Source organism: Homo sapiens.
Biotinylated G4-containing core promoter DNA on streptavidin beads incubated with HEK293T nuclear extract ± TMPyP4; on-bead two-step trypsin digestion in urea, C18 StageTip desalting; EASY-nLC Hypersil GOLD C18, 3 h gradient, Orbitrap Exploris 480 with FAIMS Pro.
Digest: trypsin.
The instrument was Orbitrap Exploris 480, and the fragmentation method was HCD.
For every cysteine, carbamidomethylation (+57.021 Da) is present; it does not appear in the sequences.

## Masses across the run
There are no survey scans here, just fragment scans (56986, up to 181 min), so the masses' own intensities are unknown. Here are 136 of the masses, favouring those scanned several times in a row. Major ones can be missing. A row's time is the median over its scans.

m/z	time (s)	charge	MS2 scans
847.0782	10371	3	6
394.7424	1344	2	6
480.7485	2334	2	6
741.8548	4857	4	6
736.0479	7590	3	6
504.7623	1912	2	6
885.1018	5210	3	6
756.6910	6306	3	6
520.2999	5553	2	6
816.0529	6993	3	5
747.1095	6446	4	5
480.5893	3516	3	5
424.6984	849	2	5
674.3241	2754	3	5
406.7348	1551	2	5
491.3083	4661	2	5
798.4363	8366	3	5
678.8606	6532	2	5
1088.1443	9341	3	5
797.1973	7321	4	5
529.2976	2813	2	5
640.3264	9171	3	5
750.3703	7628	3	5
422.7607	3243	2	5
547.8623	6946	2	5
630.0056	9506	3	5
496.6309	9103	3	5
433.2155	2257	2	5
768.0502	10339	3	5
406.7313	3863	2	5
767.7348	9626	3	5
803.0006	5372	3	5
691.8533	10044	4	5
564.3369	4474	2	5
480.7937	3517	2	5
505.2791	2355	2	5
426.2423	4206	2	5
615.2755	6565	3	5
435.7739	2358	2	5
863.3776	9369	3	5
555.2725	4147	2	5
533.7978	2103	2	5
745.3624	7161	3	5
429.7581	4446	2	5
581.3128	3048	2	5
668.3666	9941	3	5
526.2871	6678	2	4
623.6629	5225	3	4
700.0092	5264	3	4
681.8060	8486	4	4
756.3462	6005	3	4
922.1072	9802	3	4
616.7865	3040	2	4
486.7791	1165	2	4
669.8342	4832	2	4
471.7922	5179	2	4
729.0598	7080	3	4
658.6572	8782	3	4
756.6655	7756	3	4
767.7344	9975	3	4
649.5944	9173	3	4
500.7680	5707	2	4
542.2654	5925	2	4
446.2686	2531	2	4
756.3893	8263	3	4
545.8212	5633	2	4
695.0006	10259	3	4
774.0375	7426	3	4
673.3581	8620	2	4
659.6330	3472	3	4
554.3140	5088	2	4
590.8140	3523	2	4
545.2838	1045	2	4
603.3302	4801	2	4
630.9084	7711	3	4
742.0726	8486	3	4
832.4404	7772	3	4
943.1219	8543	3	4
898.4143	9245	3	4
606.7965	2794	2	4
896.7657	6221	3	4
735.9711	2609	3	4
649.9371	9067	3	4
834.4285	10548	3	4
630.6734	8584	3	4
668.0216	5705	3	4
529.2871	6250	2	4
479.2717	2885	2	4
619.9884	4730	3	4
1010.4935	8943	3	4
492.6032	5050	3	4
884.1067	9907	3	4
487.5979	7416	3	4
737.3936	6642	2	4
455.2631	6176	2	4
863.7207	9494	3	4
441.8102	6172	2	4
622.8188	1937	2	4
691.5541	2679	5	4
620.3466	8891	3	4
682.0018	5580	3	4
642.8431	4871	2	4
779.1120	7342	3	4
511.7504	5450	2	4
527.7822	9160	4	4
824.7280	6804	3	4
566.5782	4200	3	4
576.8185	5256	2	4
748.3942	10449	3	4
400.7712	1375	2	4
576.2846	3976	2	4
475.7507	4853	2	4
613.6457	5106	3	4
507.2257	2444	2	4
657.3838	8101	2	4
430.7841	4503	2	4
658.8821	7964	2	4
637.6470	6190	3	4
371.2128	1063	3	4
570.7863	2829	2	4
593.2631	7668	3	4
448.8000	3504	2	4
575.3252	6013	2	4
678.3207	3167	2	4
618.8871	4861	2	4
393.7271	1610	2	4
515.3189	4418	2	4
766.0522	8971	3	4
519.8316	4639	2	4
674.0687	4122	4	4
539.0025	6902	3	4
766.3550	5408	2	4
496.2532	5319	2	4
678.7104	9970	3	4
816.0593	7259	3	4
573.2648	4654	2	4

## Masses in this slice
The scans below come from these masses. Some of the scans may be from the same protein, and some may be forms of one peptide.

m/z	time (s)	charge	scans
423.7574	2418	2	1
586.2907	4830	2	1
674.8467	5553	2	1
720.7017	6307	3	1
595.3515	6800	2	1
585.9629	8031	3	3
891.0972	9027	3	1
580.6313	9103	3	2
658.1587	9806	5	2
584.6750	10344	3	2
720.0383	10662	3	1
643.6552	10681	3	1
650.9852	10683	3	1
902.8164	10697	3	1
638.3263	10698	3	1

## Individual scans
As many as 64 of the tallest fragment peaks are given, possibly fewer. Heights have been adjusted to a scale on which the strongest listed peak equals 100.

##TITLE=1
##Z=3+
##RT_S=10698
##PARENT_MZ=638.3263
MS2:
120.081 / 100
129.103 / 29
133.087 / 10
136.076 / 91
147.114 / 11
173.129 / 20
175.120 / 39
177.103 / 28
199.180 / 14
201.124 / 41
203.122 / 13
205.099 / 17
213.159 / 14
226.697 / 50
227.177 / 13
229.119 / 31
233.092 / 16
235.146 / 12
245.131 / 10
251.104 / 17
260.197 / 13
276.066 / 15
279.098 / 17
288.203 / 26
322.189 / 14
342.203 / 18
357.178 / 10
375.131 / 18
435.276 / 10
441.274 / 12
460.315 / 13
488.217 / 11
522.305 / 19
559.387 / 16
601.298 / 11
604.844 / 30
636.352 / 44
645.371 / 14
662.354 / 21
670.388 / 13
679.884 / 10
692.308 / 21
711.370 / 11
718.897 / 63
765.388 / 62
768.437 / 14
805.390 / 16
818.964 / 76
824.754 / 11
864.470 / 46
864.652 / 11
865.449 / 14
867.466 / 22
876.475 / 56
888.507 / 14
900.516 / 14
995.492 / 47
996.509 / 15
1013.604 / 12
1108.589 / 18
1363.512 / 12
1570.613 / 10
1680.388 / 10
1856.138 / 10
Matched peaks: 120.081 (immonium F), 765.388 (y6), 995.492 (y8), 864.470 (y7), 636.352 (y5), 175.120 (y1), 177.103 (a2), 692.308 (b6), 522.305 (y4), 1108.589 (y9), 205.099 (b2), 805.390 (b7), 322.189 (y2), 441.274 (internal-DVII), 488.217 (internal-LCDV), 435.276 (y3)
Peptide: GFLCDVIIMVENSIFR
Confidence: almost certain
Alternatives: -

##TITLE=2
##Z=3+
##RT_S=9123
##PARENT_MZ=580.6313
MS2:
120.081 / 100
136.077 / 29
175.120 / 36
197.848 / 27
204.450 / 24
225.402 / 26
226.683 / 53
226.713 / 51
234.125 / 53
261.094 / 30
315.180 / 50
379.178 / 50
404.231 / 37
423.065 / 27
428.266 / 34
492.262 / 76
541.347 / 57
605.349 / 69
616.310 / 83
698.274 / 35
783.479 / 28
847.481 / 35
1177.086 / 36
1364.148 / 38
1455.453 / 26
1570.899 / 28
Matched peaks: 120.081 (immonium F), 492.262 (y4), 605.349 (y5), 541.347 (y5-CH4SO), 234.125 (a2), 315.180 (y3-CH4SO), 379.178 (y3), 175.120 (y1), 847.481 (y7), 428.266 (y4-CH4SO), 783.479 (y7-CH4SO)
Peptide: NFLSQATMEIIIGM(ox)R
Confidence: highly likely
Alternatives: -

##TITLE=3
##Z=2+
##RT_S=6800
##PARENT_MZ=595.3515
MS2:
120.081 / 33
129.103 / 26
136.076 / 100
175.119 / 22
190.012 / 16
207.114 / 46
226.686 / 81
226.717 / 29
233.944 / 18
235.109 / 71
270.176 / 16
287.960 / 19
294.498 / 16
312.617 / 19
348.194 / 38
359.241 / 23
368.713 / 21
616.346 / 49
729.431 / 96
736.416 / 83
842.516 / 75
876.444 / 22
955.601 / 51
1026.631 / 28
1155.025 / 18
Matched peaks: 136.076 (immonium Y), 729.431 (y6), 842.516 (y7), 235.109 (b2), 955.601 (y8), 616.346 (y5), 207.114 (a2), 348.194 (b3), 1026.631 (y9), 359.241 (y3), 175.119 (y1)
Peptide: YALLLQELAR
Confidence: almost certain
Alternatives: -

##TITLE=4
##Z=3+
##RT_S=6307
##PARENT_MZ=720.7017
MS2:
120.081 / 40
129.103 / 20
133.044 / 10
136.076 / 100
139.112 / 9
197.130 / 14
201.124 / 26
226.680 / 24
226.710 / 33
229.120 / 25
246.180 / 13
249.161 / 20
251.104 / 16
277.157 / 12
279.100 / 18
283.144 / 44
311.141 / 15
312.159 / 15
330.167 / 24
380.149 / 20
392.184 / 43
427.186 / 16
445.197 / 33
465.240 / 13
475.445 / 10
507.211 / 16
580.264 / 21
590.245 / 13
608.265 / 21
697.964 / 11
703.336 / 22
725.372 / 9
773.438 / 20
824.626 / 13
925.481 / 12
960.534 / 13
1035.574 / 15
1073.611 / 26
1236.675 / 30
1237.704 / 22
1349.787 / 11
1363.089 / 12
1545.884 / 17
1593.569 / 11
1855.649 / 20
Matched peaks: 136.076 (immonium Y), 283.144 (a2), 120.081 (immonium F), 1236.675 (y10), 1073.611 (y9), 773.438 (y13++), 129.103 (y1-H2O), 1545.884 (y13), 311.141 (b2), 246.180 (y2), 960.534 (y8), 925.481 (y16++), 133.044 (immonium C(cam))
Peptide: YFGSCPVIYIQGRPFEVK
Confidence: highly likely
Alternatives: -

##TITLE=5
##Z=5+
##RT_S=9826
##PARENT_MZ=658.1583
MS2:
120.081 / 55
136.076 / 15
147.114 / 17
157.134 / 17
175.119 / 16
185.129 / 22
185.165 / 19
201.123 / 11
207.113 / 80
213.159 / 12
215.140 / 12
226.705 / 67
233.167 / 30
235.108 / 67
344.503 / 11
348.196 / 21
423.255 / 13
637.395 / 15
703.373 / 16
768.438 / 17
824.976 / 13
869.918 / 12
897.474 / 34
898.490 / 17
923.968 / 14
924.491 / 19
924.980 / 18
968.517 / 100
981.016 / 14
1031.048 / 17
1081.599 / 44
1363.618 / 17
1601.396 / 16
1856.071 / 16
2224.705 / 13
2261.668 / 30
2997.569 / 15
Matched peaks: none
Peptide: unknown

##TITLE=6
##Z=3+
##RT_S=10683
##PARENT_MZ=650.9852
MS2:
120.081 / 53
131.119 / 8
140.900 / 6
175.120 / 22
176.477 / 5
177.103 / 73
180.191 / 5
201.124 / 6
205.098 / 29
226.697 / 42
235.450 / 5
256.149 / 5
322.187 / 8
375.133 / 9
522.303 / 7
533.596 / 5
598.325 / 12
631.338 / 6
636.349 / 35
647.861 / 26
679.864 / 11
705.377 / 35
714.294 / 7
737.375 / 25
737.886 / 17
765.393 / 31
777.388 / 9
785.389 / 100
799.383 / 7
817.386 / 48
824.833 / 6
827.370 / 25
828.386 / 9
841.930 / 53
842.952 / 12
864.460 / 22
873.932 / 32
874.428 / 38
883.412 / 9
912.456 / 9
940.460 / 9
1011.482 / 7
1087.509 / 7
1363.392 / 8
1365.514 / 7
Relative to scan 1, the neutral mass is about 37.98 Da heavier. Shared peaks include that scan's b2, y1, y2, y4, y5, y6 and y7.
Matched peaks: 785.389 (y13-CH4SO++), 177.103 (a2), 120.081 (immonium F), 841.930 (y14-CH4SO++), 817.386 (y13++), 874.428 (y14++ 13C), 636.349 (y5), 705.377 (y12-CH4SO++), 873.932 (y14++), 765.393 (y6), 205.098 (b2), 737.375 (y12++), 827.370 (b7), 864.460 (y7), 175.120 (y1), 940.460 (b8), 322.187 (y2), 522.303 (y4), 799.383 (a7), 1087.509 (b9), 714.294 (b6), 1011.482 (y8), 201.124 (internal-SI)
Peptide: GFLCDVIIM(ox)VENSIFR with a sodium ion in place of a proton (+21.982 Da); the site is not settled
Confidence: highly likely
Alternatives: -

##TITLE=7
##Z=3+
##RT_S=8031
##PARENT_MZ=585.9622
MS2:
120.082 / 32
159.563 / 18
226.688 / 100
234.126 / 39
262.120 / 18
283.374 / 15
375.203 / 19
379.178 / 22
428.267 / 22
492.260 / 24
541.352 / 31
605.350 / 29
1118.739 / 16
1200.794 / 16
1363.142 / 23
Against scan 2, the neutral mass is about 15.99 Da heavier. The peaks in common include scan 2's y3, y4 and y5.
Matched peaks: 234.126 (a2), 120.082 (immonium F), 541.352 (y5-CH4SO), 605.350 (y5), 492.260 (y4), 428.267 (y4-CH4SO), 379.178 (y3), 375.203 (b3), 262.120 (b2)
Peptide: NFLSQATM(ox)EIIIGM(ox)R
Confidence: highly likely
Alternatives: -

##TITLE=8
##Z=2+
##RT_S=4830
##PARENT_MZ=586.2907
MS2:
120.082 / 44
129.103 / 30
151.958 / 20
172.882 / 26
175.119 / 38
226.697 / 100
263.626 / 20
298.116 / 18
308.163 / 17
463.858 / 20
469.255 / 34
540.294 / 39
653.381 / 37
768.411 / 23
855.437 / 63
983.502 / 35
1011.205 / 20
Matched peaks: 855.437 (y7), 120.082 (immonium F), 540.294 (y4), 175.119 (y1), 653.381 (y5), 983.502 (y8), 469.255 (y3), 768.411 (y6)
Peptide: STQSDLAFFR
Confidence: almost certain
Alternatives: -

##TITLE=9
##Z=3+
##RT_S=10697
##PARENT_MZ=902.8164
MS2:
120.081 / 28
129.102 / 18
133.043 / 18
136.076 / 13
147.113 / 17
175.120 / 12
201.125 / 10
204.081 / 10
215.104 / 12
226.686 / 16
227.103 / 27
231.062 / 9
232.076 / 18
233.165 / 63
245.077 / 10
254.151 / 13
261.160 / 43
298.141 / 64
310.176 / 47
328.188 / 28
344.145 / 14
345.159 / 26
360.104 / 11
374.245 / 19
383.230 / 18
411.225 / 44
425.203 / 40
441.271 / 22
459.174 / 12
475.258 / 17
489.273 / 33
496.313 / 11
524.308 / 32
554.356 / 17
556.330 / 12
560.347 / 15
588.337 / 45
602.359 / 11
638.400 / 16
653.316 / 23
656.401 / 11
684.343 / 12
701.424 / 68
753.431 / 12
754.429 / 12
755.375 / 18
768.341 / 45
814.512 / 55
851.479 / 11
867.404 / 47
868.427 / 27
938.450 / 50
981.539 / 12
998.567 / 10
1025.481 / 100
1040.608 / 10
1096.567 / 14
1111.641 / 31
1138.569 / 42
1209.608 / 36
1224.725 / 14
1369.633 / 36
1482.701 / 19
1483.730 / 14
Matched peaks: 1025.481 (y9), 701.424 (b6), 298.141 (internal-PEA), 233.165 (a2), 814.512 (b7), 938.450 (y8), 310.176 (y2), 867.404 (y7), 768.341 (y6), 588.337 (b5), 411.225 (internal-LPEA), 261.160 (b2), 1138.569 (y10), 425.203 (y3), 1369.633 (y12), 1209.608 (y11), 489.273 (b4), 524.308 (internal-PEAII), 1111.641 (b10), 120.081 (immonium F), 328.188 (internal-LDV), 227.103 (internal-PE), 345.159 (internal-ICA), 653.316 (y5), 441.271 (internal-ILDV), 374.245 (b3), 133.043 (immonium C(cam)), 232.076 (internal-CA), 129.102 (y1-H2O), 147.113 (y1), 560.347 (a5), 344.145 (internal-VDE), 1224.725 (b11), 136.076 (immonium Y), 459.174 (internal-DEVD), 684.343 (internal-PEAIIC), 215.104 (internal-DV), 204.081 (internal-CA-CO), 201.125 (internal-IS), 245.077 (internal-DE), 1040.608 (b9)
Peptide: FILDVLLPEAIICAISAVDEVDYK
Confidence: almost certain
Alternatives: -

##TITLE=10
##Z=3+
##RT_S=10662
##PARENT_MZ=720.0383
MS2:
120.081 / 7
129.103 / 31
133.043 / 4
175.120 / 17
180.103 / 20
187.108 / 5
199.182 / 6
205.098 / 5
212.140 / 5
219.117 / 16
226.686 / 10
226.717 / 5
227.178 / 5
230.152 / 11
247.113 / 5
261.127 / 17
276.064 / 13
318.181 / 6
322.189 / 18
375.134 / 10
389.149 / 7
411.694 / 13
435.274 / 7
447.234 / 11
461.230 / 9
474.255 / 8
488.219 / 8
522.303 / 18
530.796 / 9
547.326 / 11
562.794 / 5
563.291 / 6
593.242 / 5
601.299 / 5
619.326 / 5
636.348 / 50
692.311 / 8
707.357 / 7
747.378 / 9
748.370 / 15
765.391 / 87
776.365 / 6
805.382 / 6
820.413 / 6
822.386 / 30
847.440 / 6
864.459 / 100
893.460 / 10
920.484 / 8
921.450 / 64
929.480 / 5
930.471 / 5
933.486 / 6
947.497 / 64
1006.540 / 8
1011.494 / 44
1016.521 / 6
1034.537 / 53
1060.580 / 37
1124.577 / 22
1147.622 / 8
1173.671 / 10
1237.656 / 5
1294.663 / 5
Compared with scan 6, this peptide measures about 207.16 Da heavier. Recurring here: scan 6's y1, y2, y4, y5, y6, y7 and y8. Shifted by that mass: scan 6's b6 to 921.450 (b8 here), b7 to 1034.537 (b9 here), b8 to 1147.622 (b10 here), b9 to 1294.663 (b11 here).
Matched peaks: 864.459 (y7), 765.391 (y6), 921.450 (b8), 947.497 (y8-CH4SO), 1034.537 (b9), 636.348 (y5), 1011.494 (y8), 1060.580 (y9-CH4SO), 822.386 (b7), 1124.577 (y9), 522.303 (y4), 322.189 (y2), 261.127 (internal-IM(ox)), 175.120 (y1), 219.117 (internal-M(ox)V-CO), 748.370 (y6-NH3), 411.694 (b7++), 276.064 (internal-CD), 547.326 (b5), 230.152 (b2), 375.134 (internal-CDV), 1173.671 (y10-CH4SO), 893.460 (a8), 747.378 (y6-H2O), 461.230 (b8++), 530.796 (y9-CH4SO++), 1147.622 (b10), 488.219 (internal-LCDV), 1006.540 (a9), 435.274 (y3), 389.149 (internal-LCD), 120.081 (immonium F), 707.357 (b6), 199.182 (internal-II-CO), 847.440 (y7-NH3), 1016.521 (b9-H2O), 563.291 (y9++ 13C), 318.181 (internal-GFL), 205.098 (internal-GF), 227.178 (internal-II), 247.113 (internal-M(ox)V), 562.794 (y9++), 1237.656 (y10), 1294.663 (b11), 212.140 (b2-H2O), 133.043 (immonium C(cam))
Peptide: TKGFLCDVIIM(ox)VENSIFR
Confidence: almost certain
Alternatives: -

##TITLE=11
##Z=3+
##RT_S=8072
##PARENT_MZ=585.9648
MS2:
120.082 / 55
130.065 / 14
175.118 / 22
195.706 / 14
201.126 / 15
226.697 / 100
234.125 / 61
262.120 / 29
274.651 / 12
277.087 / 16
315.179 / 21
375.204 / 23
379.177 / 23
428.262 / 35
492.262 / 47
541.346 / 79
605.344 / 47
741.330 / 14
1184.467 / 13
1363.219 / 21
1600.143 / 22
The same precursor as scan 7. Recurring here: that scan's b2, b3, y3, y4 and y5.
Matched peaks: 541.346 (y5-CH4SO), 234.125 (a2), 120.082 (immonium F), 492.262 (y4), 605.344 (y5), 428.262 (y4-CH4SO), 262.120 (b2), 379.177 (y3), 375.204 (b3), 175.118 (y1), 315.179 (y3-CH4SO), 277.087 (internal-M(ox)E)
Peptide: NFLSQATM(ox)EIIIGM(ox)R
Confidence: highly likely
Alternatives: -

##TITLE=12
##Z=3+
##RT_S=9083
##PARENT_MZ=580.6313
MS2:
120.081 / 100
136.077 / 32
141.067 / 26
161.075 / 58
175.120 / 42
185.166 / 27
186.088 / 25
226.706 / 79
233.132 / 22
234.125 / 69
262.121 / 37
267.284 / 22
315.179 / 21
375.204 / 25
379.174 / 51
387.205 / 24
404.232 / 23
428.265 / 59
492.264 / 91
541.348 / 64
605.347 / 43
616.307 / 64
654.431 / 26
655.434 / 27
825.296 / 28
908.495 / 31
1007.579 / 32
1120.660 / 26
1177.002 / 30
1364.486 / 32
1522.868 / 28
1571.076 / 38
Same precursor as scan 2. Shared peaks include that scan's y1, y3, y4 and y5.
Matched peaks: 120.081 (immonium F), 492.264 (y4), 234.125 (a2), 541.348 (y5-CH4SO), 428.265 (y4-CH4SO), 379.174 (y3), 605.347 (y5), 175.120 (y1), 262.121 (b2), 654.431 (y6-CH4SO), 375.204 (b3), 315.179 (y3-CH4SO)
Peptide: NFLSQATMEIIIGM(ox)R
Confidence: highly likely
Alternatives: -

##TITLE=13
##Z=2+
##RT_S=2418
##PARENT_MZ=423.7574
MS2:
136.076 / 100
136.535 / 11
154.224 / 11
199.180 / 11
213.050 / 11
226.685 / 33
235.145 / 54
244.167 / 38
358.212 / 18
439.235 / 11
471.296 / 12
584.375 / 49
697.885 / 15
Matched peaks: 136.076 (immonium Y), 235.145 (a2), 584.375 (y5), 244.167 (y2), 358.212 (y3), 471.296 (y4)
Peptide: YVLLNPK
Confidence: almost certain
Alternatives: -

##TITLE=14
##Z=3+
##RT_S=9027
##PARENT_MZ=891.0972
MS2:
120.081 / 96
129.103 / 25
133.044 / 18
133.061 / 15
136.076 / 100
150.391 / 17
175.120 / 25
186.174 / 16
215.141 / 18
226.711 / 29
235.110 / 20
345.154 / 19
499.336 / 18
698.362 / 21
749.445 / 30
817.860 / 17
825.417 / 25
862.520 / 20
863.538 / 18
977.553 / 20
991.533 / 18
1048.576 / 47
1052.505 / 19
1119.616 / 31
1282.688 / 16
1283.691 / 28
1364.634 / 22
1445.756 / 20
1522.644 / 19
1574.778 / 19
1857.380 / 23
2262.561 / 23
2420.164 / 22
Matched peaks: 136.076 (immonium Y), 120.081 (immonium F), 1048.576 (y9), 1119.616 (y10), 749.445 (y6), 129.103 (y1-H2O), 862.520 (y7), 1445.756 (y12), 235.110 (internal-SF), 977.553 (y8), 1574.778 (y13), 499.336 (y4), 133.044 (immonium C(cam)), 1282.688 (y11)
Peptide: LGCGSFAGSFLEYYAADISYPVRK
Confidence: highly likely
Alternatives: -

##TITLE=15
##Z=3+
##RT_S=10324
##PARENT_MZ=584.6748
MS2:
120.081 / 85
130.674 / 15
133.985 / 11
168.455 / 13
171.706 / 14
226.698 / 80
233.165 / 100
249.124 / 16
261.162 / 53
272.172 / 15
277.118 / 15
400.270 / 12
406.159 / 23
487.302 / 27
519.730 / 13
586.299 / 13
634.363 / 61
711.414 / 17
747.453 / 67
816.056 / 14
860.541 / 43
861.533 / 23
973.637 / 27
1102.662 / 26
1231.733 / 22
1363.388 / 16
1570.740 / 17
Matched peaks: 233.165 (a2), 120.081 (immonium F), 747.453 (y6), 634.363 (y5), 261.162 (b2), 860.541 (y7), 487.302 (y4), 973.637 (y8), 1102.662 (y9), 1231.733 (y10), 249.124 (internal-FE-CO), 272.172 (y2), 277.118 (internal-FE), 400.270 (y3)
Peptide: IFLFEELLLFSKPR
Confidence: almost certain
Alternatives: -

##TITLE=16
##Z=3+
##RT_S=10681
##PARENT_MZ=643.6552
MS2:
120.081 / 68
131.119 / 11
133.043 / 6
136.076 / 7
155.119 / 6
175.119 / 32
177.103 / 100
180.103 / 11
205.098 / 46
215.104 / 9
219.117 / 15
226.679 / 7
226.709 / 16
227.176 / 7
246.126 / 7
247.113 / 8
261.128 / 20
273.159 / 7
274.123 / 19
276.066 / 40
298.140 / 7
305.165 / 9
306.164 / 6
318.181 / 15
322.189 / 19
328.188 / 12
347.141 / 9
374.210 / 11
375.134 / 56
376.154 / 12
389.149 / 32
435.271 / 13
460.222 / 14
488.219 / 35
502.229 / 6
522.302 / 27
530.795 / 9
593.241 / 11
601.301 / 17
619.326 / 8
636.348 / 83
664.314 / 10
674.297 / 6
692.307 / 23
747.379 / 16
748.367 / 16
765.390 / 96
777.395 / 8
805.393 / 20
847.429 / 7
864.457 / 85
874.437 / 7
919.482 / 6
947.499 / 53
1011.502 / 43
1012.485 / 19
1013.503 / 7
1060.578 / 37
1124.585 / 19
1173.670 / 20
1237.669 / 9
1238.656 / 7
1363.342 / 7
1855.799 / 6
Against scan 1, this peptide measures about 15.99 Da heavier. Shared peaks include scan 1's b7, y1, y2, y3, y4, y5, y6 and y7. Moved by the same mass: scan 1's y9 to 1124.585.
Matched peaks: 177.103 (a2), 765.390 (y6), 864.457 (y7), 636.348 (y5), 120.081 (immonium F), 375.134 (internal-CDV), 947.499 (y8-CH4SO), 205.098 (b2), 1011.502 (y8), 276.066 (internal-CD), 1060.578 (y9-CH4SO), 488.219 (internal-LCDV), 389.149 (internal-LCD), 175.119 (y1), 522.302 (y4), 692.307 (b6), 261.128 (internal-IM(ox)), 1173.670 (y10-CH4SO), 805.393 (b7), 1124.585 (y9), 322.189 (y2), 274.123 (internal-LC), 747.379 (y6-H2O), 748.367 (y6-NH3), 318.181 (b3), 219.117 (internal-M(ox)V-CO), 435.271 (y3), 376.154 (internal-M(ox)VE), 328.188 (internal-DVI), 374.210 (internal-IIM(ox)), 593.241 (b5), 664.314 (a6), 305.165 (y2-NH3), 215.104 (internal-DV), 1237.669 (y10), 247.113 (internal-M(ox)V), 777.395 (a7), 619.326 (y10++), 227.176 (internal-II), 847.429 (y7-NH3), 246.126 (internal-LC-CO), 674.297 (b6-H2O), 133.043 (immonium C(cam))
Peptide: GFLCDVIIM(ox)VENSIFR
Confidence: highly likely
Alternatives: -

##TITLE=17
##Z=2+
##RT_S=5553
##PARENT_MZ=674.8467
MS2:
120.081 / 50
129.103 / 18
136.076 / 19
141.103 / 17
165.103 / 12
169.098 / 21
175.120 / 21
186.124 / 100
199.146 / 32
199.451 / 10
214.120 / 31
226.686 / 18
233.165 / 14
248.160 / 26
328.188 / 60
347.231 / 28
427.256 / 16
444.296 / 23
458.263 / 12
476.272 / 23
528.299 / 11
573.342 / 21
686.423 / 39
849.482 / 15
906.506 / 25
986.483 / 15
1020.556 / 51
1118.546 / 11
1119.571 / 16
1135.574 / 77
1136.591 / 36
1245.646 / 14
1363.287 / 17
Matched peaks: 186.124 (a2), 1135.574 (y10), 1020.556 (y9), 686.423 (y6), 214.120 (b2), 906.506 (y8), 444.296 (y4), 175.120 (y1), 573.342 (y5), 136.076 (immonium Y), 849.482 (y7), 1118.546 (y10-NH3)
Peptide: NVDNGYLEGLVR
Confidence: almost certain
Alternatives: -

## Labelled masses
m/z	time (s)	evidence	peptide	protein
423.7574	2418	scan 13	YVLLNPK	USP36
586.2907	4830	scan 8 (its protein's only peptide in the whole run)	STQSDLAFFR	THAP12 (rests on one peptide)
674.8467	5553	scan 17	NVDNGYLEGLVR	ATP6V0D1
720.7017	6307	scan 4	YFGSCPVIYIQGRPFEVK	YTHDC2
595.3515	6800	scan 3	YALLLQELAR	PLEKHG4
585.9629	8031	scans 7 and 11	NFLSQATM(ox)EIIIGM(ox)R	YTHDC2
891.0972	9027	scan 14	LGCGSFAGSFLEYYAADISYPVRK	PWWP3A
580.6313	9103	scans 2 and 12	NFLSQATMEIIIGM(ox)R	YTHDC2
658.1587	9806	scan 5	unlabelled	-
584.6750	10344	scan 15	IFLFEELLLFSKPR	PLEKHG4
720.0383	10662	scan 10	TKGFLCDVIIM(ox)VENSIFR	HIC2
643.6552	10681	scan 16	GFLCDVIIM(ox)VENSIFR	HIC2
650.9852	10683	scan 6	GFLCDVIIM(ox)VENSIFR and a sodium ion in place of a proton (+21.982 Da), position not fixed by the fragments	HIC2
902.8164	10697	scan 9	FILDVLLPEAIICAISAVDEVDYK	PWWP3A
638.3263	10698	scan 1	GFLCDVIIMVENSIFR	HIC2

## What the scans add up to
- Scans 1, 6, 10 and 16: 2 peptides of Hypermethylated in cancer 2 protein (HIC2, Q96JB3). These scans cover residues 41-58 of its 615 residues.
- Scans 2, 4, 7, 11 and 12: 2 peptides of 3'-5' RNA helicase YTHDC2 (YTHDC2, Q9H6S0). These scans cover residues 359-376 and 923-937 of its 1430 residues.
- Scans 3 and 15: 2 peptides of Puratrophin-1 (PLEKHG4, Q58EX7). These scans cover residues 870-879 and 946-959 of its 1191 residues.
- Scans 9 and 14: 2 peptides of PWWP domain-containing DNA repair factor 3A (PWWP3A, Q2TAK8). These scans cover residues 499-522 and 654-677 of its 710 residues.